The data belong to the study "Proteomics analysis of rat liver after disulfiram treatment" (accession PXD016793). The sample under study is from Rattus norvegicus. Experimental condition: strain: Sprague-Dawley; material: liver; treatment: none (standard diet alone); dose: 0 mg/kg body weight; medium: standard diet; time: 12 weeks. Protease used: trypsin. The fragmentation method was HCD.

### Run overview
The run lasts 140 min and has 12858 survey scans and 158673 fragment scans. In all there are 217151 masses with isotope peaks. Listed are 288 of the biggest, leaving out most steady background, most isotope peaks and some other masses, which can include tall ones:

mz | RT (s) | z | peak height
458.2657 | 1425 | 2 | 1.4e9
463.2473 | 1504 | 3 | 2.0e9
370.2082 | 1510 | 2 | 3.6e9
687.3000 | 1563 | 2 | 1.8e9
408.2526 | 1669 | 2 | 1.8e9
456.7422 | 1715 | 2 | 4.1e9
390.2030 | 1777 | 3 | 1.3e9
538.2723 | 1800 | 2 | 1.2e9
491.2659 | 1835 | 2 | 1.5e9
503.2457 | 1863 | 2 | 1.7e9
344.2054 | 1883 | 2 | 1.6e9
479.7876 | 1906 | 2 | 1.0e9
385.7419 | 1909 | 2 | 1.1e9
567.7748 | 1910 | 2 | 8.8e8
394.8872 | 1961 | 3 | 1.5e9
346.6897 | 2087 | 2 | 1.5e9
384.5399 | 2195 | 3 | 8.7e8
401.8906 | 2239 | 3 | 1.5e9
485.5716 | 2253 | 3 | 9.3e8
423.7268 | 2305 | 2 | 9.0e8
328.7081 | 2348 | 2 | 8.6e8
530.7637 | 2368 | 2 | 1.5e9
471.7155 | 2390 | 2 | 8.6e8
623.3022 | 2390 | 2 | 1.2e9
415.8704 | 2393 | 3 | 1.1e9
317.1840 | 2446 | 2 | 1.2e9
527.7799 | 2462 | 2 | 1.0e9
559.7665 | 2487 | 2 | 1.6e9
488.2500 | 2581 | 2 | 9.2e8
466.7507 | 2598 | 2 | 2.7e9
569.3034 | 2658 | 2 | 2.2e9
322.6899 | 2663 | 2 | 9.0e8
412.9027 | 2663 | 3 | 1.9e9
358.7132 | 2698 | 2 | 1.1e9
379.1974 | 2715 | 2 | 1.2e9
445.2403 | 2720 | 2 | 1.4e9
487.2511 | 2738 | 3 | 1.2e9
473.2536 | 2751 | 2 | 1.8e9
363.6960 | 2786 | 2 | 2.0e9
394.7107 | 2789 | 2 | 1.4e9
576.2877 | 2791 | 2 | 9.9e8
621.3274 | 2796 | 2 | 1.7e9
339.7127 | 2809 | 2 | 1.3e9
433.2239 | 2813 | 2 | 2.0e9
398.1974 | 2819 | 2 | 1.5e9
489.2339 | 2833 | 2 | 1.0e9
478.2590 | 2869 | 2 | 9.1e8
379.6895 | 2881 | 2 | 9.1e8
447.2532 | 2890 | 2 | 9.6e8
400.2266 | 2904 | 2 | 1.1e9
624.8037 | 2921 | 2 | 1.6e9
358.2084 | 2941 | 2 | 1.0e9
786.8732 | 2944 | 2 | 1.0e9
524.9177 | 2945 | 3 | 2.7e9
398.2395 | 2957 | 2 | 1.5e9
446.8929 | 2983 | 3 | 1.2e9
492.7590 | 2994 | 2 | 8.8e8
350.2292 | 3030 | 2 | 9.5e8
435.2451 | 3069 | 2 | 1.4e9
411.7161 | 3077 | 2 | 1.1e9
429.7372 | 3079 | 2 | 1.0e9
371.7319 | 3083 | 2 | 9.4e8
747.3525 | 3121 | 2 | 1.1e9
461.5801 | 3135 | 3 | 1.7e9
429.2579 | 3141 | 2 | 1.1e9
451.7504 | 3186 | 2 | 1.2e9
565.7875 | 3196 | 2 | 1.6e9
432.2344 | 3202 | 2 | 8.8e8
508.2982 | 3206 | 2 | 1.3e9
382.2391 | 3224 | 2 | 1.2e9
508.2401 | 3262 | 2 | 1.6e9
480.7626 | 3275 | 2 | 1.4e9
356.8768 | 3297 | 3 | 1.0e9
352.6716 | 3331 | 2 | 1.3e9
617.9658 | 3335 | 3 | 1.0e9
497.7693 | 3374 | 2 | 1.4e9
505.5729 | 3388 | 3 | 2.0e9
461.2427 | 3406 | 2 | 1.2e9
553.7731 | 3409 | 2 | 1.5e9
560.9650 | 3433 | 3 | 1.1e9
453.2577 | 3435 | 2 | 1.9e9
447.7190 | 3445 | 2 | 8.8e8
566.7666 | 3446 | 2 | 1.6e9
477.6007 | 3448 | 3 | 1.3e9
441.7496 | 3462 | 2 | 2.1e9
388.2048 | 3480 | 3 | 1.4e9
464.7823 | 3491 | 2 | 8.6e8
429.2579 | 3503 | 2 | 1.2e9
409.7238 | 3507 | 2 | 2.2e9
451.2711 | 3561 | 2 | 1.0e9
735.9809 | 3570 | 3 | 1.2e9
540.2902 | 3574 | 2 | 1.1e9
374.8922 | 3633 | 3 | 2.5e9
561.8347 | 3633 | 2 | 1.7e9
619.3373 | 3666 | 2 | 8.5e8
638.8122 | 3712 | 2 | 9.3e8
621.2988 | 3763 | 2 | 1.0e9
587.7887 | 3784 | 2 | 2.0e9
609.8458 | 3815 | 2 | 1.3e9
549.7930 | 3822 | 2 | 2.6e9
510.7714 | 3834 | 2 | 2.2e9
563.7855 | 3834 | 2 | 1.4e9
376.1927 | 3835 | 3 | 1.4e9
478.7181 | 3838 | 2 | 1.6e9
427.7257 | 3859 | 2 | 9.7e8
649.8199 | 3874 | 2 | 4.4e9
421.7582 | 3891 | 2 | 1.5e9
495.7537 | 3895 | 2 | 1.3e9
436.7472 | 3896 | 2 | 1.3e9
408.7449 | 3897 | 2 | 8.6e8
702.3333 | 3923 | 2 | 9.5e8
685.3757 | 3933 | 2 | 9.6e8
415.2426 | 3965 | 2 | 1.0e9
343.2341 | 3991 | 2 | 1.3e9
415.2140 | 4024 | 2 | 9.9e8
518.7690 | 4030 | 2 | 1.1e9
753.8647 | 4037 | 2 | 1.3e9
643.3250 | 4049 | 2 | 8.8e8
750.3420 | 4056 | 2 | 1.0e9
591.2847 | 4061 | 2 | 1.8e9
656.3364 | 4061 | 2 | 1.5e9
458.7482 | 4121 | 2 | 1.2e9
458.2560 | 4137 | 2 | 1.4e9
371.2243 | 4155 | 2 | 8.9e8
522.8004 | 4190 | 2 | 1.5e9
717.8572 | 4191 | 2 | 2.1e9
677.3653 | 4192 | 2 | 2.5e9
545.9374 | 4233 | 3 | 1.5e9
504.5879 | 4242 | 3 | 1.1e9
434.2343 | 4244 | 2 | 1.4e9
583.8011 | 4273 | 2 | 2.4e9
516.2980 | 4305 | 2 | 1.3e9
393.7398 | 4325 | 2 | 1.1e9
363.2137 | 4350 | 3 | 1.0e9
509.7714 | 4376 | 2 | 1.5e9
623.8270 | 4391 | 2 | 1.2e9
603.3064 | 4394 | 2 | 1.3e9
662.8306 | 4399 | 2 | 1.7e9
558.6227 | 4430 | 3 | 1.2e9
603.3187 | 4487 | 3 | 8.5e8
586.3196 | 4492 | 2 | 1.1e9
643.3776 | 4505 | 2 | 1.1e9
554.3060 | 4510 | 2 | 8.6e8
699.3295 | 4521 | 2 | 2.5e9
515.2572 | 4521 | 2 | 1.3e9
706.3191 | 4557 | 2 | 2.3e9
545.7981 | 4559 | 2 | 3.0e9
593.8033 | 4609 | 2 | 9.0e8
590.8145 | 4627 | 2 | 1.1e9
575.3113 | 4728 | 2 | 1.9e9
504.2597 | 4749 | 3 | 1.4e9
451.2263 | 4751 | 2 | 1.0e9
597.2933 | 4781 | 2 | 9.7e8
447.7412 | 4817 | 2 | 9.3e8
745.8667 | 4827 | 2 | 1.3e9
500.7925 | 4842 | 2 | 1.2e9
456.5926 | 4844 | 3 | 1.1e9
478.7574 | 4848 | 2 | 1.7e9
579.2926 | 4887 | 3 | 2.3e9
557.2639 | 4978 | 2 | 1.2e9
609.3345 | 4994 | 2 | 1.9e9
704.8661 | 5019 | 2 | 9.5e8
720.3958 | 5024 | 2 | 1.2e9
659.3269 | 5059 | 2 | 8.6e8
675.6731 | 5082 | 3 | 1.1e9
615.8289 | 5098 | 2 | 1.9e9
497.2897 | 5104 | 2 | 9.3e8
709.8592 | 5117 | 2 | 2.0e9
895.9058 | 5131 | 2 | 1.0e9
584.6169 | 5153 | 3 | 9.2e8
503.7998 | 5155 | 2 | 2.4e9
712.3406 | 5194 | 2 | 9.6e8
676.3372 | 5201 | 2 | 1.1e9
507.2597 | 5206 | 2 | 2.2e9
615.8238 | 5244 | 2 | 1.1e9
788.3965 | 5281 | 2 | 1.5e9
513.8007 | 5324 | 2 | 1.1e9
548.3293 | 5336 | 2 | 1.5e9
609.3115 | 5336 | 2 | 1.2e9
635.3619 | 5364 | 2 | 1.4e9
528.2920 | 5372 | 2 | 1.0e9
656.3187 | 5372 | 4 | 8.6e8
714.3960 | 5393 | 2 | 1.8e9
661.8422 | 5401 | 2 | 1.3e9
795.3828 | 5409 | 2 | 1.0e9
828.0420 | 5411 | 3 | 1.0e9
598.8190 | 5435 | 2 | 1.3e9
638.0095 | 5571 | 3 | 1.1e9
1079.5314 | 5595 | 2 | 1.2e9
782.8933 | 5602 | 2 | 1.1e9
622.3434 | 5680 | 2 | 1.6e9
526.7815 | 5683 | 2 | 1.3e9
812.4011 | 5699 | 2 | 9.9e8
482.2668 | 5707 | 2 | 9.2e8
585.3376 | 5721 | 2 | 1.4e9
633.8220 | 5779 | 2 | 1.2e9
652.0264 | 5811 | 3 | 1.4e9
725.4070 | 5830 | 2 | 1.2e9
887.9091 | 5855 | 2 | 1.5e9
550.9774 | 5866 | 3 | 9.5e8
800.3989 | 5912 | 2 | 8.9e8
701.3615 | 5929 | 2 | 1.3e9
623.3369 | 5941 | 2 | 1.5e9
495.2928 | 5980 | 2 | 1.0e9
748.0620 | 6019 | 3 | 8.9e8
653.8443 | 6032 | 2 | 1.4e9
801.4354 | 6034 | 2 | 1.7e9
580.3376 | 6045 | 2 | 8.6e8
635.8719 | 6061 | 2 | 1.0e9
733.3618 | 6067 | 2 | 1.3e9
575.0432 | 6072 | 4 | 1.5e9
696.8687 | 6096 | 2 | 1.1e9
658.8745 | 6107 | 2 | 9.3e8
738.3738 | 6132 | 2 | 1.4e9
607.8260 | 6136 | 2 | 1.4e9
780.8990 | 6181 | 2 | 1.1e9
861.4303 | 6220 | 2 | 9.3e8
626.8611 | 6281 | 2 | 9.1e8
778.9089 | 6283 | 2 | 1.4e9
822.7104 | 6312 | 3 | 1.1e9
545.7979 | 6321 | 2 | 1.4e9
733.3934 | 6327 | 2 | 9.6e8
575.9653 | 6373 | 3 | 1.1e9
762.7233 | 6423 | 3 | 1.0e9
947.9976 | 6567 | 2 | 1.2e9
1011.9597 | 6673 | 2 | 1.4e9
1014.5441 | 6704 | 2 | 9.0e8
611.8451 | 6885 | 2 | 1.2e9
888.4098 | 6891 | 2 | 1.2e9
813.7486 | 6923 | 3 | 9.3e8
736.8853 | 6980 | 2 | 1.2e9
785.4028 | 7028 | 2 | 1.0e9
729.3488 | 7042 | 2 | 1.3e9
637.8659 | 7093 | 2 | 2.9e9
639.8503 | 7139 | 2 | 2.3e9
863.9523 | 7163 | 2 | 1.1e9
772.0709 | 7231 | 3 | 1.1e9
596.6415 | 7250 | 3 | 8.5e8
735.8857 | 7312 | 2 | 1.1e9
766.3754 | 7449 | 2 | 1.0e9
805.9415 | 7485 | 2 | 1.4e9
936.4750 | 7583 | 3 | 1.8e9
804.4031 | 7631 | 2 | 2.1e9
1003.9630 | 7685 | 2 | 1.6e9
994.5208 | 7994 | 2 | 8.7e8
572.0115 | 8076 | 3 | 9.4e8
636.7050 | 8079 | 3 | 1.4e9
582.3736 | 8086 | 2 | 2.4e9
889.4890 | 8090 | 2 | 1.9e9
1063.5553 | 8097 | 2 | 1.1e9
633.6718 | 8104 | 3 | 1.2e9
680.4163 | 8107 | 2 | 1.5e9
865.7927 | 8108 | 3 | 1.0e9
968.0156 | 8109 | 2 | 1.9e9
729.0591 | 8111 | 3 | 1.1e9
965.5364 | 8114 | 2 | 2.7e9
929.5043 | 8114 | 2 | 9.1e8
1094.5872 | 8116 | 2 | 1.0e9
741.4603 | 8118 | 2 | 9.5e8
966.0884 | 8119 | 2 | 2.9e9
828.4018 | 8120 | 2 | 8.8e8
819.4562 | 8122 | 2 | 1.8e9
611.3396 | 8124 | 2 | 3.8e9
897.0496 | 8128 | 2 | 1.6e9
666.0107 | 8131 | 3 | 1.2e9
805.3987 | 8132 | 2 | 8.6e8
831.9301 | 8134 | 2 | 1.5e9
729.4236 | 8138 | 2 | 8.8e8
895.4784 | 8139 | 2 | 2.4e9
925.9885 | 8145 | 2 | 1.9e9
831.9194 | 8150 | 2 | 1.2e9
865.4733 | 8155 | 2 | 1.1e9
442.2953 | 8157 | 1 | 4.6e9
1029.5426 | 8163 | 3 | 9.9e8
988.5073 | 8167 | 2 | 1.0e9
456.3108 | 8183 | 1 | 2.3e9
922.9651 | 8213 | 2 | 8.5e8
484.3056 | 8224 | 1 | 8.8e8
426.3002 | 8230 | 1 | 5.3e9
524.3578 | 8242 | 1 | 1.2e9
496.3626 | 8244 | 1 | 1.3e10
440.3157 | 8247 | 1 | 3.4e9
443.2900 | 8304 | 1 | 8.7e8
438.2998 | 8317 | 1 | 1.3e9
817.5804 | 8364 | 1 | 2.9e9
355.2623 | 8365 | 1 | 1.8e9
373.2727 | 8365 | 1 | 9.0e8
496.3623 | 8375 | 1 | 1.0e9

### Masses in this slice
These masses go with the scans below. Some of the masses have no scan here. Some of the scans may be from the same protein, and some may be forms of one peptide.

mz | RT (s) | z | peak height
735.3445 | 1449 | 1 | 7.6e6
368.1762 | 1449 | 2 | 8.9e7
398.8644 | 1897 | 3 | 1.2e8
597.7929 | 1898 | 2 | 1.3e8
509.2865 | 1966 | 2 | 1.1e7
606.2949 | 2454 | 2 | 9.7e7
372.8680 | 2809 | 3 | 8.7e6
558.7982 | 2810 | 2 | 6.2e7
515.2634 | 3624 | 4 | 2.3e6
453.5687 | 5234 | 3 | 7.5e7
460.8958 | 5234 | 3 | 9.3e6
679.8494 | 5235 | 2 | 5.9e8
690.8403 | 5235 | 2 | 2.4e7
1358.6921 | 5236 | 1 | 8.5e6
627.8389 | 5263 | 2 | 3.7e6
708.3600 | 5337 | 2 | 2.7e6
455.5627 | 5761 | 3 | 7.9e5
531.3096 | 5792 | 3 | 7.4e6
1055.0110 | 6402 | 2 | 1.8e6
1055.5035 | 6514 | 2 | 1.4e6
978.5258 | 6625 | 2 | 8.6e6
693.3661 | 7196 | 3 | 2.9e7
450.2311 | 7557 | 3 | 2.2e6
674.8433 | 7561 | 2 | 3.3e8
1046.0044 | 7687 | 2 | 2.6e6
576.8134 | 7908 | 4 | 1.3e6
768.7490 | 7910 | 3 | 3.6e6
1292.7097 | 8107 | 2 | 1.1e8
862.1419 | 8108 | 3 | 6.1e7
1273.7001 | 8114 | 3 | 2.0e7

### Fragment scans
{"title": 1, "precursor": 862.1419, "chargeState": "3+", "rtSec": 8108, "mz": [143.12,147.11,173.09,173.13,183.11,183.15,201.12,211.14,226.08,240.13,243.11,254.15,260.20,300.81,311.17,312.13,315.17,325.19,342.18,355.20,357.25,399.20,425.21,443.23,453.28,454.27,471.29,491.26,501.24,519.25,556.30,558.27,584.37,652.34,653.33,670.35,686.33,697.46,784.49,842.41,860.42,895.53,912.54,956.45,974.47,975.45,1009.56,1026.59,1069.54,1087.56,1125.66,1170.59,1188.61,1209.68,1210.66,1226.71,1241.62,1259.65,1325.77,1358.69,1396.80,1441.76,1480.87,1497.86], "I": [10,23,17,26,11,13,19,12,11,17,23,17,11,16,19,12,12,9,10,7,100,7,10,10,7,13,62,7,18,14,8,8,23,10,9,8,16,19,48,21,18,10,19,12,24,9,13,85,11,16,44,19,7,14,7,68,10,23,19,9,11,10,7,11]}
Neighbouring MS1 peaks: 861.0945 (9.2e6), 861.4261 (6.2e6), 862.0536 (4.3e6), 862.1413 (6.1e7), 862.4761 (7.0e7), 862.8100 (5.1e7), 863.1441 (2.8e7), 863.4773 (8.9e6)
Candidate: GSLGGFGGAGVGGITAVTVNQSLLNPLK (very strong, 99%)
Source protein: Keratin, type II cytoskeletal 8 (Krt8, Q10758) (or a close relative)
Peak annotations:
* 357.25 = y3
* 1026.59 = y9
* 1226.71 = y11
* 471.29 = y4
* 784.49 = y7
* 1125.66 = y10
* 173.13 = SL-CO internal
* 974.47 = b13
* 584.37 = y5
* 243.11 = NQ internal
* 147.11 = y1
* 1259.65 = b16
* 842.41 = b11-H2O
* 697.46 = y6
* 1325.77 = y12
* 1170.59 = b15-H2O
* 201.12 = SL internal
* 912.54 = y8
* 860.42 = b11
* 501.24 = b6-H2O
* 240.13 = b3-H2O
* 173.09 = TA internal
* 686.33 = b9-H2O
* 1087.56 = b14
* 519.25 = b6
* 1209.68 = y11-NH3
* 454.27 = y4-NH3
* 183.15 = PL-CO internal
* 1009.56 = y9-NH3
* 315.17 = b4
* 956.45 = b13-H2O
* 211.14 = PL internal
* 183.11 = SL-H2O internal
* 1497.86 = y14
* 1396.80 = y13
* 260.20 = y2
* 1069.54 = b14-H2O
* 1441.76 = b18-H2O
* 342.18 = VNQ internal
* 1241.62 = b16-H2O
* 895.53 = y8-NH3
* 443.23 = TVNQ internal
* 325.19 = LNP internal
* 1358.69 = b17
* 558.27 = b7-H2O
* 453.28 = y4-H2O
* 1188.61 = b15
* 491.26 = a6

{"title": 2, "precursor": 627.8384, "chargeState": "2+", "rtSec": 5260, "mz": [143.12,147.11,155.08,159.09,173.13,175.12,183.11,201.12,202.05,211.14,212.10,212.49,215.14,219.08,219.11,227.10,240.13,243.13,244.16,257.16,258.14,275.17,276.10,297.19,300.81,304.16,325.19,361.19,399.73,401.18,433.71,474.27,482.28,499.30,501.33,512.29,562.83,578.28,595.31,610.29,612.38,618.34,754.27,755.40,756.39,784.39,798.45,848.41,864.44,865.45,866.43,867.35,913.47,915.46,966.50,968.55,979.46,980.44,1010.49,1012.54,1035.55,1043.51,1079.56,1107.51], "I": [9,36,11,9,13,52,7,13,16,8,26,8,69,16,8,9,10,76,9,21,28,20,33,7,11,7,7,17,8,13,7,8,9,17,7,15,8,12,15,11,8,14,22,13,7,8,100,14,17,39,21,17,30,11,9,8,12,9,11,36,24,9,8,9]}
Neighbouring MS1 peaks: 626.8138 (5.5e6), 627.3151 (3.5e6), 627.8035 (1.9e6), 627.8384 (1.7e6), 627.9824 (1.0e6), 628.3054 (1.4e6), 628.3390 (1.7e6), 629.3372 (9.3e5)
Candidate: LEVDPNIQ[Deamidated]AVR (moderate, 65%) or LEVDPN[Deamidated]IQAVR (very weak, 25%)
Source protein: Keratin, type II cytoskeletal 8 (Krt8, Q10758) (or a close relative)
Peak annotations (best match):
* 798.45 = y7
* 243.13 = b2
* 215.14 = a2
* 175.12 = y1
* 1012.54 = y9
* 913.47 = y8
* 257.16 = y2-NH3
* 474.27 = y4
* 399.73 = y7++
* 325.19 = PNI internal

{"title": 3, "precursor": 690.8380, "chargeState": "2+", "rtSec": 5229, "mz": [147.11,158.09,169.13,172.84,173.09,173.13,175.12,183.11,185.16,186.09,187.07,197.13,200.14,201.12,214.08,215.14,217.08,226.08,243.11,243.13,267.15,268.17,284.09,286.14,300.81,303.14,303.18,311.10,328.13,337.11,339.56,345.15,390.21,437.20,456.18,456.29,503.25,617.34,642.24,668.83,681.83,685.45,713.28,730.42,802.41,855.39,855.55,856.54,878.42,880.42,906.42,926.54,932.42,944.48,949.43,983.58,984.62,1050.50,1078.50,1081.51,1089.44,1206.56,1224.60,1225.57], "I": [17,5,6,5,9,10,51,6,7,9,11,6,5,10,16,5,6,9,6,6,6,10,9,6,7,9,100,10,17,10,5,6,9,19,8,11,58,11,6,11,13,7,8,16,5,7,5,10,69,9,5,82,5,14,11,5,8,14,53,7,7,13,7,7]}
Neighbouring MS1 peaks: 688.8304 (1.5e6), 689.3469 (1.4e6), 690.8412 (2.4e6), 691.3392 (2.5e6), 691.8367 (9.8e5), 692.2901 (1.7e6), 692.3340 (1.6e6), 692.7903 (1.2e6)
Candidate: ATLEAAIADAEQR, carrying a sodium ion in place of a proton (+21.982 Da) at an undetermined site (strong, 90%)
Source protein: Keratin, type II cytoskeletal 8 (Krt8, Q10758) (or a close relative)
Peak annotations:
* 303.18 = y2
* 878.42 = b9
* 503.25 = y4
* 1078.50 = b11
* 175.12 = y1
* 437.20 = b4
* 944.48 = y9
* 1050.50 = a11
* 1206.56 = b12
* 681.83 = parent-H2O++
* 187.07 = AD internal
* 268.17 = b3-H2O
* 173.09 = b2
* 197.13 = TL-H2O internal
* 215.14 = TL internal
* 158.09 = y1-NH3
* 802.41 = y7

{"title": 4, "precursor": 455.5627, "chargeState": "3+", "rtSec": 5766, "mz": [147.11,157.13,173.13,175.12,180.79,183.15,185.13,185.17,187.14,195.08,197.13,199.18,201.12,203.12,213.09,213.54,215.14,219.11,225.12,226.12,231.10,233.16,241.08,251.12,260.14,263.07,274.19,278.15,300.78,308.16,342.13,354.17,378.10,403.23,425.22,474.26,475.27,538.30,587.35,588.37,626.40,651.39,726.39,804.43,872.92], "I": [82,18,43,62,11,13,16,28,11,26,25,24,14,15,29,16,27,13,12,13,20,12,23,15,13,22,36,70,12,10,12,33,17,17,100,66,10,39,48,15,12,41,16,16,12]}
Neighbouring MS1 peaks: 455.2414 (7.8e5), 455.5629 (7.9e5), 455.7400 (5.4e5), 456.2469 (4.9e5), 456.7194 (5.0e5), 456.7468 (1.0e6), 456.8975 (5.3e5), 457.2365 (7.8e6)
Candidate: SLDM[Oxidation]DSIIAEVR (very strong, 99%)
Source protein: Keratin, type II cytoskeletal 8 (Krt8, Q10758) (or a close relative)
Peak annotations:
* 474.26 = y4
* 175.12 = y1
* 587.35 = y5
* 173.13 = a2
* 274.19 = y2
* 403.23 = y3
* 378.10 = DM[Oxidation]D internal
* 201.12 = b2

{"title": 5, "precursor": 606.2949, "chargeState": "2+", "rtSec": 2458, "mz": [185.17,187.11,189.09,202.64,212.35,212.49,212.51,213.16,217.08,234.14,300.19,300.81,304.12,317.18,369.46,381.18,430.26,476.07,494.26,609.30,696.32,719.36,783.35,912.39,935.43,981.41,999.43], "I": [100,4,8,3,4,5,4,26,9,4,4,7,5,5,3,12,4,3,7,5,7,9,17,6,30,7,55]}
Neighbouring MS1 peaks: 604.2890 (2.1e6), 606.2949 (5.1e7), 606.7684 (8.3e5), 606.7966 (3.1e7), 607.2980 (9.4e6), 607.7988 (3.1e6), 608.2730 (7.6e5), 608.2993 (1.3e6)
Candidate: LVSESSDIM[Oxidation]SK (very strong, 99%)
Source protein: Keratin, type II cytoskeletal 8 (Krt8, Q10758) (or a close relative)
Peak annotations:
* 185.17 = a2
* 999.43 = y9
* 935.43 = y9-CH4SO
* 213.16 = b2
* 783.35 = y7
* 381.18 = y3
* 217.08 = SE internal
* 719.36 = y7-CH4SO
* 189.09 = SE-CO internal
* 696.32 = y6
* 981.41 = y9-H2O
* 494.26 = y4
* 912.39 = y8
* 609.30 = y5
* 317.18 = y3-CH4SO
* 304.12 = SES internal
* 187.11 = VS internal
* 234.14 = y2
* 300.19 = b3
* 430.26 = y4-CH4SO

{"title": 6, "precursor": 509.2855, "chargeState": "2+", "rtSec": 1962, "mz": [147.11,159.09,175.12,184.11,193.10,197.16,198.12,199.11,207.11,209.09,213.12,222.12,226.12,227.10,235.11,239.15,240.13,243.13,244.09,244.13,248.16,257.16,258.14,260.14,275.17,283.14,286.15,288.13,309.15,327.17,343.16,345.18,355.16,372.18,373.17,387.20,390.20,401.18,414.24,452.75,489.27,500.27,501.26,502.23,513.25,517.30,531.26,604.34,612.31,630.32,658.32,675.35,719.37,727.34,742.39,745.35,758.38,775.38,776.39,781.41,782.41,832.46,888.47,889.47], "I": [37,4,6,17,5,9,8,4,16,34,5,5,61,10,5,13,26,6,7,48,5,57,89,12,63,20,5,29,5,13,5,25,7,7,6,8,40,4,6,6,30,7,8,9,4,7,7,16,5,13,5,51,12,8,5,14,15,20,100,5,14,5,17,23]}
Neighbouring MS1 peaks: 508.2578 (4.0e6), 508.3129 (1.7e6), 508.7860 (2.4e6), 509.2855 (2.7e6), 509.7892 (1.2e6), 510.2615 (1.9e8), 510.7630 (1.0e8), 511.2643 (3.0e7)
Candidate: KDEKEQIK (strong, 90%)
Source protein: a variant or close relative of Keratin, type II cytoskeletal 8 (Krt8, Q10758)
Peak annotations:
* 226.12 = b2-H2O
* 244.13 = b2
* 147.11 = y1
* 345.18 = a3
* 889.47 = y7
* 758.38 = b6
* 630.32 = b5
* 227.10 = b2-NH3
* 501.26 = b4
* 355.16 = b3-H2O
* 517.30 = y4
* 500.27 = parent-H2O++
* 373.17 = b3
* 612.31 = b5-H2O
Likely co-fragmented peptide: DKTWVDQK, charge 2, m/z 510.26; its peaks: y2 275.17, y3 390.20, y4 489.27, b4 531.26, y5 675.35, b6 745.35

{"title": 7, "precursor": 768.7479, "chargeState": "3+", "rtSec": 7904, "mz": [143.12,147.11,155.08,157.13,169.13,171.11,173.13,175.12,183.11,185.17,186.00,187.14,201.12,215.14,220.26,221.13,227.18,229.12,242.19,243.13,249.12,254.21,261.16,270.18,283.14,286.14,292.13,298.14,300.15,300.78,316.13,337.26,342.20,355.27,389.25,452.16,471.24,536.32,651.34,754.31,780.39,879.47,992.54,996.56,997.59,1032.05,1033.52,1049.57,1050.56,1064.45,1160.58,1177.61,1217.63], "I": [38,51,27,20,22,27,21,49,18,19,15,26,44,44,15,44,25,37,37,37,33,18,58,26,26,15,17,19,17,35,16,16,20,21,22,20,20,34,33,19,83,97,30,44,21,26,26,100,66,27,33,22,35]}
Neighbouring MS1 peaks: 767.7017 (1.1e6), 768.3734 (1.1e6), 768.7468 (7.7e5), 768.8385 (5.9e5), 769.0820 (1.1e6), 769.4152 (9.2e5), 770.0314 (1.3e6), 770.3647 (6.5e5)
Candidate: LKLEVELGNMQGLVEDFKNK (very strong, 99%)
Source protein: Keratin, type II cytoskeletal 8 (Krt8, Q10758) (or a close relative)
Peak annotations:
* 1049.57 = y9
* 879.47 = y7
* 780.39 = y6
* 261.16 = y2
* 147.11 = y1
* 996.56 = b9
* 215.14 = LE-CO internal
* 201.12 = EV-CO internal
* 143.12 = LG-CO internal
* 243.13 = LE internal
* 229.12 = EV internal
* 242.19 = b2
* 536.32 = y4
* 1160.58 = y10-NH3
* 651.34 = y5
* 992.54 = y8
* 171.11 = LG internal
* 270.18 = GLV internal
* 1032.05 = y18++
* 389.25 = y3
* 169.13 = b3-H2O++
* 1177.61 = y10
* 355.27 = b3
* 342.20 = LEV internal
* 471.24 = LEVE internal
* 300.15 = ELG internal
* 337.26 = b3-H2O

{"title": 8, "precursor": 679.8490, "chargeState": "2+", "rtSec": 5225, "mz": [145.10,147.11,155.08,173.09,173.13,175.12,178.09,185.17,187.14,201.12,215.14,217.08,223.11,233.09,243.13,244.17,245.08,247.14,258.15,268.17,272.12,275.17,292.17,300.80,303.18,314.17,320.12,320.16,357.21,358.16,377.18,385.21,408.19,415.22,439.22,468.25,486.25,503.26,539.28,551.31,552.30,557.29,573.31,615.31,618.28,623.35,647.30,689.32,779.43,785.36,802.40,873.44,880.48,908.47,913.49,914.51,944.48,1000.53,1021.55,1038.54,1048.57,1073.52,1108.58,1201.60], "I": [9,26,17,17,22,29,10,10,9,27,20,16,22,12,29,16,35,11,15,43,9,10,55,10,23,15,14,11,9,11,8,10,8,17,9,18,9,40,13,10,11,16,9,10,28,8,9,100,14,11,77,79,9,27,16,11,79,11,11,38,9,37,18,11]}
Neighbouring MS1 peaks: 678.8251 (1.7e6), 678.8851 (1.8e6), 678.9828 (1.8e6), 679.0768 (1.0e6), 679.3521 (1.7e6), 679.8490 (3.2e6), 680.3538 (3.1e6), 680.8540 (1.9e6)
Against scan 3, this peptide measures about 21.98 Da lighter. Shared peaks include that scan's b2, y1, y2, y4, y7 and y9. Shifted by that mass: that scan's b4 to 415.22.
Candidate: ATLEAAIADAEQR (very strong, 99%)
Source protein: Keratin, type II cytoskeletal 8 (Krt8, Q10758) (or a close relative)
Peak annotations:
* 689.32 = y6
* 873.44 = y8
* 944.48 = y9
* 802.40 = y7
* 268.17 = b3-H2O
* 503.26 = y4
* 1073.52 = y10
* 175.12 = y1
* 243.13 = LE internal
* 618.28 = y5
* 303.18 = y2
* 215.14 = TL internal
* 468.25 = b5-H2O
* 415.22 = b4
* 173.09 = b2
* 155.08 = b2-H2O
* 557.29 = b6
* 314.17 = LEA internal
* 539.28 = b6-H2O
* 385.21 = LEAA internal
* 486.25 = b5
* 145.10 = a2
* 187.14 = TL-CO internal
* 272.12 = EAA internal

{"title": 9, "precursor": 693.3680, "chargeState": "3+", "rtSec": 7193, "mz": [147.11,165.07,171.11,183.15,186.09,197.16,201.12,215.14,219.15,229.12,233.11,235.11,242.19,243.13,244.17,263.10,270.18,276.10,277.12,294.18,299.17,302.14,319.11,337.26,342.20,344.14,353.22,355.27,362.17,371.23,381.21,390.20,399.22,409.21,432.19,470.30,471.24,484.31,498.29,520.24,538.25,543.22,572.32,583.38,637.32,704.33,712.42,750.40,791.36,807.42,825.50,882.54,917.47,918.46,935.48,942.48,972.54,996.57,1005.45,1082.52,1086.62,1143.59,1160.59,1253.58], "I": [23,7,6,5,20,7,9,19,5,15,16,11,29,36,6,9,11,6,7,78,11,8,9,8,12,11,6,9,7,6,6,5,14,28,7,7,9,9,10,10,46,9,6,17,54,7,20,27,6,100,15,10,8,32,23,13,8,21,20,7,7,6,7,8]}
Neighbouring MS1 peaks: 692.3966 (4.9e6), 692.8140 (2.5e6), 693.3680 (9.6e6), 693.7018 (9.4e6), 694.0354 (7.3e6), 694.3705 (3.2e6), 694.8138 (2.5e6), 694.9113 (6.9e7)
Against scan 7, this peptide measures about 226.14 Da lighter. Recurring here: scan 7's b2, b3, b9 and y1.
Candidate: LKLEVELGNM[Oxidation]QGLVEDFK (very strong, 99%)
Source protein: Keratin, type II cytoskeletal 8 (Krt8, Q10758) (or a close relative)
Peak annotations:
* 807.42 = y7
* 294.18 = y2
* 637.32 = y5
* 538.25 = y4
* 243.13 = LE internal
* 918.46 = y8-NH3
* 242.19 = b2
* 409.21 = y3
* 750.40 = y6
* 935.48 = y8
* 147.11 = y1
* 996.57 = b9
* 712.42 = b6
* 186.09 = QG internal
* 215.14 = LE-CO internal
* 583.38 = b5
* 229.12 = EV internal
* 825.50 = b7
* 399.22 = VELG internal
* 342.20 = LEV internal
* 270.18 = GLV internal
* 299.17 = QGL internal
* 344.14 = VED internal
* 235.11 = DF-CO internal
* 882.54 = b8
* 520.24 = y4-H2O
* 471.24 = LEVE internal
* 201.12 = EV-CO internal
* 319.11 = GNM[Oxidation] internal
* 484.31 = b4
* 355.27 = b3
* 263.10 = DF internal
* 1253.58 = y11
* 337.26 = b3-H2O
* 917.47 = y8-H2O
* 1082.52 = y9
* 432.19 = LGNM[Oxidation] internal
* 470.30 = KLEV internal
* 353.22 = KLE-H2O internal
* 371.23 = KLE internal
* 171.11 = LG internal
* 276.10 = M[Oxidation]Q internal

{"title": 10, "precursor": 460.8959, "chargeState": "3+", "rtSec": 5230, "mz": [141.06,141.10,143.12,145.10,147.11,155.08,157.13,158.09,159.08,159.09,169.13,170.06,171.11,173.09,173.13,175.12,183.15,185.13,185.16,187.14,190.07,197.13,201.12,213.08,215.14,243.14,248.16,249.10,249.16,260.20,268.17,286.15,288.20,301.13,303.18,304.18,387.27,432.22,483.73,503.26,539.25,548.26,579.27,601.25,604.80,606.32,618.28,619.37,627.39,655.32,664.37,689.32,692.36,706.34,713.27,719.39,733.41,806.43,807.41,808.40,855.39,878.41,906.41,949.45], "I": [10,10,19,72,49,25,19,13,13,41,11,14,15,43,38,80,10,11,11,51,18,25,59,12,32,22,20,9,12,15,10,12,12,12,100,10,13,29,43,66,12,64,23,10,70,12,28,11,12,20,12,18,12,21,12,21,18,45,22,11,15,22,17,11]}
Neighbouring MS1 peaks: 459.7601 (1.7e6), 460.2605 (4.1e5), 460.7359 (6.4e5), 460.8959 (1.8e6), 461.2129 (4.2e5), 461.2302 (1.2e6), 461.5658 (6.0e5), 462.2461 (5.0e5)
Same neutral mass as scan 3, in a different charge state and at about the same time. Recurring here: scan 3's b2, y1, y2 and y4.
Candidate: ATLEAAIADAEQR + a sodium ion in place of a proton (+21.982 Da) (site open) (strong, 90%)
Source protein: Keratin, type II cytoskeletal 8 (Krt8, Q10758) (or a close relative)
Peak annotations:
* 303.18 = y2
* 175.12 = y1
* 145.10 = a2
* 604.80 = y11++
* 503.26 = y4
* 548.26 = y10++
* 187.14 = TL-CO internal
* 173.09 = b2
* 215.14 = TL internal
* 432.22 = y3
* 618.28 = y5
* 197.13 = TL-H2O internal
* 155.08 = b2-H2O
* 579.27 = b6
* 655.32 = y12++
* 157.13 = AI-CO internal
* 689.32 = y6
* 158.09 = y1-NH3
* 664.37 = a7
* 286.15 = y2-NH3
* 692.36 = b7
* 539.25 = y10-H2O++
* 185.13 = AI internal
* 601.25 = y5-NH3
* 268.17 = b3-H2O

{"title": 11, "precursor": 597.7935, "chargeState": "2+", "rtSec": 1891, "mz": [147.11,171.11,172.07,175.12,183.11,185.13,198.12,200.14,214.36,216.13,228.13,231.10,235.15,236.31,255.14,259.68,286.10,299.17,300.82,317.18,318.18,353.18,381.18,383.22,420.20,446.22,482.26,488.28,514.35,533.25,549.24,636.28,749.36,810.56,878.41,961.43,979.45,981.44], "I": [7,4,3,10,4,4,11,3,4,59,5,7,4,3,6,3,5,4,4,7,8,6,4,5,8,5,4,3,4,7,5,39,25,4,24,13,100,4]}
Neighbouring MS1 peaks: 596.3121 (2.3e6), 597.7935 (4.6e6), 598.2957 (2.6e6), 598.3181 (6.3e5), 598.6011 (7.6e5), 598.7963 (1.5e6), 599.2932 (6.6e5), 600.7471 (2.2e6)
Candidate: SKTEISEMNR (very strong, 99%)
Source protein: Keratin, type II cytoskeletal 8 (Krt8, Q10758) (or a close relative)
Peak annotations:
* 979.45 = y8
* 216.13 = b2
* 636.28 = y5
* 749.36 = y6
* 878.41 = y7
* 961.43 = y8-H2O
* 198.12 = b2-H2O
* 175.12 = y1
* 420.20 = y3
* 317.18 = b3
* 231.10 = TE internal
* 549.24 = y4
* 446.22 = b4
* 299.17 = b3-H2O

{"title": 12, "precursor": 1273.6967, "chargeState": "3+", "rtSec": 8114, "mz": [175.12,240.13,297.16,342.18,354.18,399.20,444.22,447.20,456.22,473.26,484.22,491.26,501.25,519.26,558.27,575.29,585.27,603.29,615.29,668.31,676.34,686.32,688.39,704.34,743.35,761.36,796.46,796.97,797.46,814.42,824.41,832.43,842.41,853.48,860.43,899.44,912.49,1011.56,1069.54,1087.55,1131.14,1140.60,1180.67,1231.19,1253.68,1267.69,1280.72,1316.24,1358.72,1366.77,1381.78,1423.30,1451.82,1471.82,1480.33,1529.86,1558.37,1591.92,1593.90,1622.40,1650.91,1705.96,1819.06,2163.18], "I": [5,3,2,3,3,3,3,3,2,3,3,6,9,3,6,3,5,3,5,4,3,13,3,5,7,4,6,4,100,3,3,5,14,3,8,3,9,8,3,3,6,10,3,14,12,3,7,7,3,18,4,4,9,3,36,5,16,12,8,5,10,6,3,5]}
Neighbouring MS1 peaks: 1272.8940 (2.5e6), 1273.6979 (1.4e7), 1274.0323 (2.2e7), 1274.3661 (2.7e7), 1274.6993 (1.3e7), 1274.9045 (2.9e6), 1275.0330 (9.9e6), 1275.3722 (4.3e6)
Against scan 1, this peptide measures about 1234.66 Da heavier. Recurring here: that scan's b6, b11, b14 and b17. Shifted by that mass: that scan's y1 to 1381.78 (y12 here), y3 to 1591.92 (y14 here), y4 to 1705.96 (y15 here), y5 to 1819.06 (y16 here).
Candidate: GSLGGFGGAGVGGITAVTVNQSLLNPLKLEVDPNIQAVR (very strong, 99%)
Source protein: Keratin, type II cytoskeletal 8 (Krt8, Q10758) (or a close relative)
Peak annotations:
* 797.46 = y7
* 1480.33 = y28++
* 1366.77 = y25++
* 1558.37 = y30++
* 842.41 = b11-H2O
* 1231.19 = y22++
* 686.32 = b9-H2O
* 1591.92 = y14
* 1253.68 = y11
* 1140.60 = y10
* 1650.91 = y33++
* 912.49 = y8
* 501.25 = b6-H2O
* 1451.82 = y27++
* 1593.90 = y31++
* 1011.56 = y9
* 860.43 = b11
* 1280.72 = y23++
* 1316.24 = y24++
* 743.35 = b10-H2O
* 796.46 = y14++
* 1131.14 = y20++
* 1705.96 = y15
* 491.26 = a6
* 558.27 = b7-H2O
* 175.12 = y1
* 1529.86 = y29++
* 704.34 = b9
* 1622.40 = y32++
* 615.29 = b8-H2O
* 832.43 = a11
* 1381.78 = y12
* 761.36 = b10
* 1423.30 = y26++
* 1069.54 = b14-H2O
* 342.18 = VNQ internal
* 899.44 = b12-H2O
* 1358.72 = b17
* 676.34 = a9
* 1087.55 = b14
* 1471.82 = y28-NH3++
* 1180.67 = y21++
* 1267.69 = parent-H2O+++
* 853.48 = y15++
* 240.13 = b3-H2O
* 519.26 = b6
* 1819.06 = y16
* 354.18 = b5-H2O
* 297.16 = b4-H2O

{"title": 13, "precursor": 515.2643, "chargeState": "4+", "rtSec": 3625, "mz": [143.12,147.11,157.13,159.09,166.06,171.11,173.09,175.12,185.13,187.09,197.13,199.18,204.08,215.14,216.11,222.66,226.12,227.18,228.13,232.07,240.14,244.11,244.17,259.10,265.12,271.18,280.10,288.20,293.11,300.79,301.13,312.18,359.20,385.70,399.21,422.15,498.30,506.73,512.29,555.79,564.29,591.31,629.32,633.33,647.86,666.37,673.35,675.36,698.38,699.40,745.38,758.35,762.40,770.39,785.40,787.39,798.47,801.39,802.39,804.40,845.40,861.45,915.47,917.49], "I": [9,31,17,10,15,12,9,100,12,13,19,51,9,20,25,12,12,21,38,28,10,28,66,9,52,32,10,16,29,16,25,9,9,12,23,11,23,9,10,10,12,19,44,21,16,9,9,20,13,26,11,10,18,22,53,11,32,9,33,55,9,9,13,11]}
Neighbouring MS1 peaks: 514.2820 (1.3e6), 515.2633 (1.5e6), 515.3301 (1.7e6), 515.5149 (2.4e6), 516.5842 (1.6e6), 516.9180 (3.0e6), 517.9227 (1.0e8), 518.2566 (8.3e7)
Candidate: YEELQTLAGKH[Carbamidomethyl]GDDLRR (weak, 40%) or YEELQTLAGK[Carbamidomethyl]HGDDLRR (very weak, 25%)
Source protein: Keratin, type II cytoskeletal 8 (Krt8, Q10758) (or a close relative), if the peptide is right
Peak annotations (best match):
* 175.12 = y1
* 265.12 = a2
* 293.11 = b2
* 591.31 = y10++
* 762.40 = y13++
* 647.86 = y11++
* 698.38 = y12++
* 222.66 = y3++
* 422.15 = b3
* 555.79 = y9++

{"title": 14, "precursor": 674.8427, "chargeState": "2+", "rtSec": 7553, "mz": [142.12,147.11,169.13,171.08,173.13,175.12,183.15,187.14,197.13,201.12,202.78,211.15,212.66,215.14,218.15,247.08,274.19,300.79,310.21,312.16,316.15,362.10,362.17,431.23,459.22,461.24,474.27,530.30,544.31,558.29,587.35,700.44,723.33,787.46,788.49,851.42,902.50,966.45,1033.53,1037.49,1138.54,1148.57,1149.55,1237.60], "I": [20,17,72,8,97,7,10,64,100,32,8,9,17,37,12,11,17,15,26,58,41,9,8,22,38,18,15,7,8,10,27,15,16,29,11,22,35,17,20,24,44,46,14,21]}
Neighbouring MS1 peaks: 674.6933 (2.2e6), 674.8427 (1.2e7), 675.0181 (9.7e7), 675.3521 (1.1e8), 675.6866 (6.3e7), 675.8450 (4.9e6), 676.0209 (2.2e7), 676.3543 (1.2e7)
Against scan 4, the neutral mass is about 16.00 Da lighter. The peaks in common include scan 4's b2, y1, y2, y4 and y5.
Candidate: SLDMDSIIAEVR (very strong, 99%)
Source protein: Keratin, type II cytoskeletal 8 (Krt8, Q10758) (or a close relative)
Peak annotations:
* 173.13 = a2
* 1148.57 = y10
* 316.15 = b3
* 902.50 = y8
* 201.12 = b2
* 787.46 = y7
* 587.35 = y5
* 1033.53 = y9
* 274.19 = y2
* 474.27 = y4
* 700.44 = y6
* 362.10 = DMD internal
* 175.12 = y1
Likely co-fragmented peptide: ITLPVDFVTADKFDENAK, charge 3, m/z 675.02; its peaks: y1 147.11, b2 215.14, y2 218.15, y4 461.24, y6 723.33, y7 851.42, y8 966.45, y9 1037.49, y10 1138.54, y11 1237.60

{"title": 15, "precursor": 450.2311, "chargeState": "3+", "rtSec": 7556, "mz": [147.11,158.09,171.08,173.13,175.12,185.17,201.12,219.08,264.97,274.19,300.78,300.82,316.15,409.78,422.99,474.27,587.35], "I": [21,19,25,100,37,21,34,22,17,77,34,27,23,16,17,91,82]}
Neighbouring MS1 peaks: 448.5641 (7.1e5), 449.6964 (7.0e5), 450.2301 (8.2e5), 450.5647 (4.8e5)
The same neutral mass as scan 14, at another charge and at about the same time. Recurring here: scan 14's b2, b3, y1, y2, y4 and y5.
Candidate: SLDMDSIIAEVR (very strong, 99%)
Source protein: Keratin, type II cytoskeletal 8 (Krt8, Q10758) (or a close relative)
Peak annotations:
* 173.13 = a2
* 474.27 = y4
* 587.35 = y5
* 274.19 = y2
* 175.12 = y1
* 201.12 = b2
* 316.15 = b3
* 158.09 = y1-NH3

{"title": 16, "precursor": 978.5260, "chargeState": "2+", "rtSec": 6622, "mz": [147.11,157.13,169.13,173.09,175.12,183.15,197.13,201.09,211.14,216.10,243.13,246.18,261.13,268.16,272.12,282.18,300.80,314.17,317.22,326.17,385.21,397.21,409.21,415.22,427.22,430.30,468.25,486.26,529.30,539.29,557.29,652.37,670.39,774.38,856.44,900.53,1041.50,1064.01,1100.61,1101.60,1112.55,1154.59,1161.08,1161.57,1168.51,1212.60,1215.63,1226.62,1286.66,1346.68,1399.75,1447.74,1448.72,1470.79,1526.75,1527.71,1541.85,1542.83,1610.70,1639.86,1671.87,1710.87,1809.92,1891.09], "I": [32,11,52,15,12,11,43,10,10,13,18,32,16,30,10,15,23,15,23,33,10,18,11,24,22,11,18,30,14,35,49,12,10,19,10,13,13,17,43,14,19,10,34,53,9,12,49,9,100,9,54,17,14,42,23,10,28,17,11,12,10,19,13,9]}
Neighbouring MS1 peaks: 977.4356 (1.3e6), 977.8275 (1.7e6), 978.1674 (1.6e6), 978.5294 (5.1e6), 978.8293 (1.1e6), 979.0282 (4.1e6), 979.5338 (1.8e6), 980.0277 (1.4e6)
Relative to scan 8, the neutral mass is about 597.35 Da heavier. Shared peaks include that scan's b2, b4, b5 and b6. Shifted by that mass: scan 8's y2 to 900.53 (y8 here), y4 to 1100.61 (y10 here), y5 to 1215.63 (y11 here), y6 to 1286.66 (y12 here), y7 to 1399.75 (y13 here).
Candidate: ATLEAAIADAEQRGELAVK (very strong, 99%)
Source protein: Keratin, type II cytoskeletal 8 (Krt8, Q10758) (or a close relative)
Peak annotations:
* 1286.66 = y12
* 1399.75 = y13
* 557.29 = b6
* 1215.63 = y11
* 1100.61 = y10
* 1470.79 = y14
* 539.29 = b6-H2O
* 246.18 = y2
* 147.11 = y1
* 268.16 = b3-H2O
* 486.26 = b5
* 415.22 = b4
* 317.22 = y3
* 1526.75 = b15
* 1710.87 = b17
* 397.21 = b4-H2O
* 468.25 = b5-H2O
* 243.13 = LE internal
* 314.17 = LEA internal
* 173.09 = b2
* 529.30 = a6
* 900.53 = y8
* 1809.92 = b18
* 652.37 = b7-H2O
* 430.30 = y4
* 201.09 = EA internal
* 272.12 = EAA internal
* 856.44 = b9
* 385.21 = LEAA internal

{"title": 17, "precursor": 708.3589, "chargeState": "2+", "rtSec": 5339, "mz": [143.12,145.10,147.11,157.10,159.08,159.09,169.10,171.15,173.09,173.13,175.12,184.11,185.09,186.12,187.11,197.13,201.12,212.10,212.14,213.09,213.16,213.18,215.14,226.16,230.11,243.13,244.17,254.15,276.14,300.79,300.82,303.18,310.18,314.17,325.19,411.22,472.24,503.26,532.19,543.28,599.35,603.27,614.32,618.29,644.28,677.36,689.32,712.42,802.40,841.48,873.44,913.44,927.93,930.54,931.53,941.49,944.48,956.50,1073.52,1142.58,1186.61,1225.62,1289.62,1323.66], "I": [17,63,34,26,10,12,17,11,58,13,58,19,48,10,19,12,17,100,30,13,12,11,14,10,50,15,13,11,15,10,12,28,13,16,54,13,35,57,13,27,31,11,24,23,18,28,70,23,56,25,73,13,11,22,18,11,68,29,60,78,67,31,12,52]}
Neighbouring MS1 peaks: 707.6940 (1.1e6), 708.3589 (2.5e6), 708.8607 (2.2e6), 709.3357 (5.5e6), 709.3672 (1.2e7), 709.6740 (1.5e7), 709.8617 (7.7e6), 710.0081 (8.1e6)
Against scan 8, the neutral mass is about 57.02 Da heavier. Recurring here: scan 8's y2, y4, y5, y6, y7, y8, y9 and y10. Shifted by that mass: that scan's b2 to 230.11, b4 to 472.24, b5 to 543.28, b6 to 614.32.
Candidate: [Carbamidomethyl]-ATLEAAIADAEQR (moderate, 70%)
Source protein: Keratin, type II cytoskeletal 8 (Krt8, Q10758) (or a close relative), if the peptide is right
Peak annotations:
* 212.10 = b2-H2O
* 873.44 = y8
* 689.32 = y6
* 944.48 = y9
* 1186.61 = y11
* 1073.52 = y10
* 175.12 = y1
* 503.26 = y4
* 802.40 = y7
* 325.19 = b3-H2O
* 230.11 = b2
* 472.24 = b4
* 303.18 = y2
* 543.28 = b5
* 614.32 = b6
* 618.29 = y5
* 314.17 = LEA internal
* 243.13 = LE internal
* 215.14 = TL internal
* 197.13 = TL-H2O internal

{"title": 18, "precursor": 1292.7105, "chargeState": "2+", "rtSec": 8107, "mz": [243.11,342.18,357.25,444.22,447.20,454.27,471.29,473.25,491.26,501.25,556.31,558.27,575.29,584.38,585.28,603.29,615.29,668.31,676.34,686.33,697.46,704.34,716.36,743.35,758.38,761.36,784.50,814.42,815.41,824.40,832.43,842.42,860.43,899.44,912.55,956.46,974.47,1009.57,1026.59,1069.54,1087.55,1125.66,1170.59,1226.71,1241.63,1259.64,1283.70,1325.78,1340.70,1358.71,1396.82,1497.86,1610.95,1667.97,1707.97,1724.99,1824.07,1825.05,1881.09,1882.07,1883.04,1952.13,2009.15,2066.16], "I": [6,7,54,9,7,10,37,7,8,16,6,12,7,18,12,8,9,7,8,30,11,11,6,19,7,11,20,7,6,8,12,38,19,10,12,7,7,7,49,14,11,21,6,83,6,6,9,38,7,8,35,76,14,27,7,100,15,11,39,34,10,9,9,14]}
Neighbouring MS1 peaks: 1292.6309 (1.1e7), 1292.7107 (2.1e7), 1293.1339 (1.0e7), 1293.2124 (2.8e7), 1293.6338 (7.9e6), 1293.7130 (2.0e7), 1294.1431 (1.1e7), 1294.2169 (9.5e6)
The same neutral mass as scan 1, at another charge and at about the same time. Recurring here: that scan's y7, y8, y9, y10, y11, y12, y13 and y14.
Candidate: GSLGGFGGAGVGGITAVTVNQSLLNPLK (very strong, 99%)
Source protein: Keratin, type II cytoskeletal 8 (Krt8, Q10758) (or a close relative)
Peak annotations:
* 1724.99 = y17
* 1226.71 = y11
* 1497.86 = y14
* 357.25 = y3
* 1026.59 = y9
* 1881.09 = y19
* 842.42 = b11-H2O
* 1325.78 = y12
* 471.29 = y4
* 1396.82 = y13
* 686.33 = b9-H2O
* 1667.97 = y16
* 1125.66 = y10
* 784.50 = y7
* 743.35 = b10-H2O
* 860.43 = b11
* 584.38 = y5
* 501.25 = b6-H2O
* 1824.07 = y18
* 1069.54 = b14-H2O
* 1610.95 = y15
* 2066.16 = y22
* 832.43 = a11
* 558.27 = b7-H2O
* 912.55 = y8
* 697.46 = y6
* 704.34 = b9
* 761.36 = b10
* 1087.55 = b14
* 454.27 = y4-NH3
* 899.44 = b12-H2O
* 615.29 = b8-H2O
* 1283.70 = parent-H2O++
* 1952.13 = y20
* 2009.15 = y21
* 1358.71 = b17
* 676.34 = a9
* 342.18 = VNQ internal
* 956.46 = b13-H2O
* 1340.70 = b17-H2O
* 974.47 = b13
* 1009.57 = y9-NH3
* 1707.97 = y17-NH3
* 1241.63 = b16-H2O
* 243.11 = NQ internal
* 1170.59 = b15-H2O
* 1259.64 = b16

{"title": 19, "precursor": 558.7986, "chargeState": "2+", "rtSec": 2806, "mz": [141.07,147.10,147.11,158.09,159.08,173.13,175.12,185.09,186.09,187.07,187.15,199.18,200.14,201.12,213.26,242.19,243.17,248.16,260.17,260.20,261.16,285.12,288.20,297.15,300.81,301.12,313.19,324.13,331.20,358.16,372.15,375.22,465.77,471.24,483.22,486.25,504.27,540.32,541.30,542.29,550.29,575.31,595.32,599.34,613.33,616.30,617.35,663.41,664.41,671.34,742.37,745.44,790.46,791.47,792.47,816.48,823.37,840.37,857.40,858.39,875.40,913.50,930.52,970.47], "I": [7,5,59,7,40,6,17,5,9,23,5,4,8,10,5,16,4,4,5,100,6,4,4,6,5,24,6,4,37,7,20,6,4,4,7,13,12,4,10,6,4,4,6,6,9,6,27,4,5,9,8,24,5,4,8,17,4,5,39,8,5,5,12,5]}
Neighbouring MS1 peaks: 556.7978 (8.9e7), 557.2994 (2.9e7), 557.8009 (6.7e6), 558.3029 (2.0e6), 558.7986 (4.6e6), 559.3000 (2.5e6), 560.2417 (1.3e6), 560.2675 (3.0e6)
Candidate: DANAKLEDLK (very strong, 99%)
Source protein: Keratin, type II cytoskeletal 8 (Krt8, Q10758) (or a close relative)
Peak annotations:
* 260.20 = y2
* 147.11 = y1
* 159.08 = a2
* 857.40 = b8
* 617.35 = y5
* 301.12 = b3
* 745.44 = y6
* 187.07 = b2
* 372.15 = b4
* 816.48 = y7
* 242.19 = y2-H2O
* 486.25 = y4-H2O
* 504.27 = y4
* 930.52 = y8
* 613.33 = b6
* 186.09 = AN internal
* 742.37 = b7
* 200.14 = AK internal
* 358.16 = LED internal
* 158.09 = AN-CO internal
* 483.22 = b5-NH3
* 599.34 = y5-H2O
* 375.22 = y3
* 595.32 = b6-H2O
* 840.37 = b8-NH3
* 913.50 = y8-NH3
* 465.77 = y8++
* 243.17 = y2-NH3
* 550.29 = parent-NH3++
* 471.24 = LEDL internal

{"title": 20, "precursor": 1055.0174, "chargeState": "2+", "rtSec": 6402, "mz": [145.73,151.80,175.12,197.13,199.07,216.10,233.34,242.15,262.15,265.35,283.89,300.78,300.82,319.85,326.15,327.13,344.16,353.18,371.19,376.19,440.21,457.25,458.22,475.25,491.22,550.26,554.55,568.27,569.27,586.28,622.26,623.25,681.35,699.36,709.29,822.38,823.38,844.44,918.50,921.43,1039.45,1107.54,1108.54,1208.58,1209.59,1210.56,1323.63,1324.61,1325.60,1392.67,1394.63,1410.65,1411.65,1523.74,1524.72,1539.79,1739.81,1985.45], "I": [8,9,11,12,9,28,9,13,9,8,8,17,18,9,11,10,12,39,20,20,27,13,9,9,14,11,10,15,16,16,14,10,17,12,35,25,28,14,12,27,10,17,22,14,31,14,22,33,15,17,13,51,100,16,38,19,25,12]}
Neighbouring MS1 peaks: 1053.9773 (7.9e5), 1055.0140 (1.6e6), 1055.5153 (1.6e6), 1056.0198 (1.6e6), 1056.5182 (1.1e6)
Candidate: ELQSQISDTSVVLSMDNSR (strong, 90%)
Source protein: Keratin, type II cytoskeletal 8 (Krt8, Q10758) (or a close relative)
Peak annotations:
* 1410.65 = y13
* 353.18 = b3-H2O
* 709.29 = y6
* 216.10 = QS internal
* 921.43 = y8
* 440.21 = b4-H2O
* 822.38 = y7
* 1108.54 = y10 isotope
* 1323.63 = y12
* 376.19 = y3
* 371.19 = b3
* 1107.54 = y10
* 1392.67 = y13-H2O
* 681.35 = b6-H2O
* 1523.74 = y14
* 586.28 = b5
* 568.27 = b5-H2O
* 622.26 = y5
* 491.22 = y4
* 1208.58 = y11
* 242.15 = LQ internal
* 344.16 = QSQ internal
* 699.36 = b6
* 175.12 = y1
* 326.15 = QSQ-H2O internal
* 262.15 = y2
* 458.22 = b4

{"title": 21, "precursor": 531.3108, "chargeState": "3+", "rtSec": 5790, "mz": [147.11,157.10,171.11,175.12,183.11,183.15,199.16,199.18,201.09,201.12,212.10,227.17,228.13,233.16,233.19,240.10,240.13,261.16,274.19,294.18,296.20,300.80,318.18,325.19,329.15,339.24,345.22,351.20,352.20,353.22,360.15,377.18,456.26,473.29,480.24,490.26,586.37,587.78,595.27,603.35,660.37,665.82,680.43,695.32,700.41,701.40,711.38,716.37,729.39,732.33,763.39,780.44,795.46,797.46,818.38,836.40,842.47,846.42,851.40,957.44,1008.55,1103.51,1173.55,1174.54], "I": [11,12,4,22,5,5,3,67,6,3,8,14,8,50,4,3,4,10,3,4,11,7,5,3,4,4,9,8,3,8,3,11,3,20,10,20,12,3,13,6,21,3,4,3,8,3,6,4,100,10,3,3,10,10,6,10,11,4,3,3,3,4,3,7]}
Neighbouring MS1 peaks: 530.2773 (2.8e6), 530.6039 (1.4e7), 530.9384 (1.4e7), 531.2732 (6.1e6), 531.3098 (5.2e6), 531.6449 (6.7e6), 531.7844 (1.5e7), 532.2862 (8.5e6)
Candidate: PLKLEVDPNIQAVR (very strong, 99%)
Source protein: Keratin, type II cytoskeletal 8 (Krt8, Q10758) (or a close relative)
Peak annotations:
* 175.12 = y1
* 473.29 = y4
* 586.37 = y5
* 795.46 = b7
* 797.46 = y7
* 345.22 = y3
* 700.41 = y6
* 183.15 = a2
* 680.43 = b6
* 339.24 = b3
* 456.26 = y4-NH3
* 780.44 = y7-NH3
* 274.19 = y2

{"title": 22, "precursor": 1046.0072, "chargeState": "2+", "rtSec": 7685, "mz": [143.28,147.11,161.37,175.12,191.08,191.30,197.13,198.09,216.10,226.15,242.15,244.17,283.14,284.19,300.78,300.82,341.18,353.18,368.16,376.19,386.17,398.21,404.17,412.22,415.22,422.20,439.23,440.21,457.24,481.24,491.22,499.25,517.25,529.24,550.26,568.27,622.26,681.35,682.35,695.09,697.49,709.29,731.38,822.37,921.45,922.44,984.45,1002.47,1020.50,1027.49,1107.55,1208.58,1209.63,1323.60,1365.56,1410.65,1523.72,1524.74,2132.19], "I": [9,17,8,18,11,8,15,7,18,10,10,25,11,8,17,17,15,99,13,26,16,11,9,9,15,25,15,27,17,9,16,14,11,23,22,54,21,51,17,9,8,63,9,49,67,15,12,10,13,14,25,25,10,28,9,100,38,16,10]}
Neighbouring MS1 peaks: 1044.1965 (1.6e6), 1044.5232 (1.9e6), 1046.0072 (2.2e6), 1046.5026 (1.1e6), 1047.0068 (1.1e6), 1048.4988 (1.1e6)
Compared with scan 20, this peptide measures about 18.02 Da lighter. The peaks in common include scan 20's y5, y6, y7, y8, y10, y11, y13 and y14. Shifted by that mass: that scan's b3 to 353.18, b5 to 568.27.
Candidate: [Glu->pyro-Glu]-ELQSQISDTSVVLSMDNSR (moderate, 75%)
Source protein: Keratin, type II cytoskeletal 8 (Krt8, Q10758) (or a close relative), if the peptide is right
Peak annotations:
* 1410.65 = y13
* 353.18 = b3
* 921.45 = y8
* 709.29 = y6
* 568.27 = b5
* 681.35 = b6
* 822.37 = y7
* 1523.72 = y14
* 1323.60 = y12
* 440.21 = b4
* 376.19 = y3
* 422.20 = b4-H2O
* 1107.55 = y10
* 1208.58 = y11
* 550.26 = b5-H2O
* 622.26 = y5
* 216.10 = QS internal
* 175.12 = y1
* 457.24 = LQSQ internal
* 491.22 = y4
* 197.13 = a2
* 1020.50 = y9
* 984.45 = b9
* 242.15 = LQ internal
* 412.22 = a4
* 198.09 = QS-H2O internal

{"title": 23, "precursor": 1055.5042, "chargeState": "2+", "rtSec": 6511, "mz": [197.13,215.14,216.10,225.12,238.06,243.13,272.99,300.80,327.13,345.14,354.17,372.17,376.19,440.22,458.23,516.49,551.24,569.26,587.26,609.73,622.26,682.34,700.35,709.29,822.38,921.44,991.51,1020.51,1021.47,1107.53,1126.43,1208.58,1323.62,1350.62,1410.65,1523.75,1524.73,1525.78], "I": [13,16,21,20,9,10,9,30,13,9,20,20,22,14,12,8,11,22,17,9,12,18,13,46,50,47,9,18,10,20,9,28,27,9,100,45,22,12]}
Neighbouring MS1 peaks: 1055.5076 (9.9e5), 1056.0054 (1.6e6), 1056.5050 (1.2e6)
Compared with scan 20, this peptide measures about 0.97 Da heavier. Recurring here: scan 20's y6, y7, y8, y10, y11, y12, y13 and y14. Shifted by that mass: that scan's b3 to 372.17, b5 to 587.26.
Candidate: ELQ[Deamidated]SQISDTSVVLSMDNSR (strong, 90%) or ELQSQ[Deamidated]ISDTSVVLSMDNSR (very weak, 10%)
Source protein: Keratin, type II cytoskeletal 8 (Krt8, Q10758) (or a close relative)
Peak annotations (best match):
* 1410.65 = y13
* 822.38 = y7
* 921.44 = y8
* 709.29 = y6
* 1523.75 = y14
* 1208.58 = y11
* 1323.62 = y12
* 569.26 = b5-H2O
* 376.19 = y3
* 216.10 = SQ internal
* 1107.53 = y10
* 225.12 = b2-H2O
* 354.17 = b3-H2O
* 372.17 = b3
* 1020.51 = y9
* 682.34 = b6-H2O
* 587.26 = b5
* 215.14 = a2
* 700.35 = b6
* 327.13 = Q[Deamidated]SQ-H2O internal
* 622.26 = y5
* 458.23 = LQ[Deamidated]SQ internal
* 243.13 = b2
* 345.14 = Q[Deamidated]SQ internal

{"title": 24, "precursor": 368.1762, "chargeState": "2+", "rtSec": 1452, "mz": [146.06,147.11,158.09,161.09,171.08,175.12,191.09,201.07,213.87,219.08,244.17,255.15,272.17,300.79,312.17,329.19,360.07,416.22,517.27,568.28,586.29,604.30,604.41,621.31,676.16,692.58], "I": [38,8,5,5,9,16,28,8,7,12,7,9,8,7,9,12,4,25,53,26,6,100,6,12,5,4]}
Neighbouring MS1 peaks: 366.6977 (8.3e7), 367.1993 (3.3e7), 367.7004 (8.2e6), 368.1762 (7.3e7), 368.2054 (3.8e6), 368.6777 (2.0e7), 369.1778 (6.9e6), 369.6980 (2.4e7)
Candidate: MSTSGPR (very strong, 99%)
Source protein: Keratin, type II cytoskeletal 8 (Krt8, Q10758) (or a close relative)
Peak annotations:
* 604.30 = y6
* 517.27 = y5
* 191.09 = a2
* 416.22 = y4
* 175.12 = y1
* 329.19 = y3
* 219.08 = b2
* 255.15 = y2-NH3
* 312.17 = y3-NH3
* 272.17 = y2
* 201.07 = b2-H2O
* 586.29 = y6-H2O
* 158.09 = y1-NH3

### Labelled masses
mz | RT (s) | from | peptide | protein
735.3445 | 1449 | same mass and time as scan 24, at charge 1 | MSTSGPR | Krt8 (or a close relative)
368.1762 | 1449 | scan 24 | MSTSGPR | Krt8 (or a close relative)
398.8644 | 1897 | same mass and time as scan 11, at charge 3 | SKTEISEMNR | Krt8 (or a close relative)
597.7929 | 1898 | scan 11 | SKTEISEMNR | Krt8 (or a close relative)
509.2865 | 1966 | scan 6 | KDEKEQIK | a variant or close relative of Krt8
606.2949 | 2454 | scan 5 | LVSESSDIM[Oxidation]SK | Krt8 (or a close relative)
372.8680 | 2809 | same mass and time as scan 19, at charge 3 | DANAKLEDLK | Krt8 (or a close relative)
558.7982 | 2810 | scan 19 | DANAKLEDLK | Krt8 (or a close relative)
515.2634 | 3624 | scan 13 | YEELQTLAGKH[Carbamidomethyl]GDDLRR (only a guess) | Krt8 (or a close relative), if the peptide is right
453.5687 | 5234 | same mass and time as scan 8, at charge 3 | ATLEAAIADAEQR | Krt8 (or a close relative)
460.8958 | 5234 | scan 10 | ATLEAAIADAEQR, carrying a sodium ion in place of a proton (+21.982 Da) at an undetermined site | Krt8 (or a close relative)
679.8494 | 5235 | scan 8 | ATLEAAIADAEQR | Krt8 (or a close relative)
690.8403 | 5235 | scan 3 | ATLEAAIADAEQR, carrying a sodium ion in place of a proton (+21.982 Da) at an undetermined site | Krt8 (or a close relative)
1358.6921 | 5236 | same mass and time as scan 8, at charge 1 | ATLEAAIADAEQR | Krt8 (or a close relative)
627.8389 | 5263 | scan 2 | LEVDPNIQ[Deamidated]AVR (site uncertain) | Krt8 (or a close relative)
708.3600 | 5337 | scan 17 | [Carbamidomethyl]-ATLEAAIADAEQR (uncertain) | Krt8 (or a close relative), if the peptide is right
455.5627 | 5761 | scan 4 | SLDM[Oxidation]DSIIAEVR | Krt8 (or a close relative)
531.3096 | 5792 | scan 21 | PLKLEVDPNIQAVR | Krt8 (or a close relative)
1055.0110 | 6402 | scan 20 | ELQSQISDTSVVLSMDNSR | Krt8 (or a close relative)
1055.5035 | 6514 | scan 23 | ELQ[Deamidated]SQISDTSVVLSMDNSR (site uncertain) | Krt8 (or a close relative)
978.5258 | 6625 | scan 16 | ATLEAAIADAEQRGELAVK | Krt8 (or a close relative)
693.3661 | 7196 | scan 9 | LKLEVELGNM[Oxidation]QGLVEDFK | Krt8 (or a close relative)
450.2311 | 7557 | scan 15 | SLDMDSIIAEVR | Krt8 (or a close relative)
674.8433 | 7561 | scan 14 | SLDMDSIIAEVR | Krt8 (or a close relative)
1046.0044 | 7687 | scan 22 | [Glu->pyro-Glu]-ELQSQISDTSVVLSMDNSR (uncertain) | Krt8 (or a close relative), if the peptide is right
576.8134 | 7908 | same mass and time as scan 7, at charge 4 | LKLEVELGNMQGLVEDFKNK | Krt8 (or a close relative)
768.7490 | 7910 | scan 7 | LKLEVELGNMQGLVEDFKNK | Krt8 (or a close relative)
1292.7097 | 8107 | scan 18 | GSLGGFGGAGVGGITAVTVNQSLLNPLK | Krt8 (or a close relative)
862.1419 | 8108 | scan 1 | GSLGGFGGAGVGGITAVTVNQSLLNPLK | Krt8 (or a close relative)
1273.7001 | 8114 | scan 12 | GSLGGFGGAGVGGITAVTVNQSLLNPLKLEVDPNIQAVR | Krt8 (or a close relative)

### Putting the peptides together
- Scans 1, 2, 3, 4, 5, 6, 7, 8, 9, 10, 11, 12, 14, 15, 16, 18, 19, 20, 21, 23 and 24: 15 peptides of Keratin, type II cytoskeletal 8 (Krt8, Q10758) or of its close relatives. Scans 13, 17 and 22 may belong here too.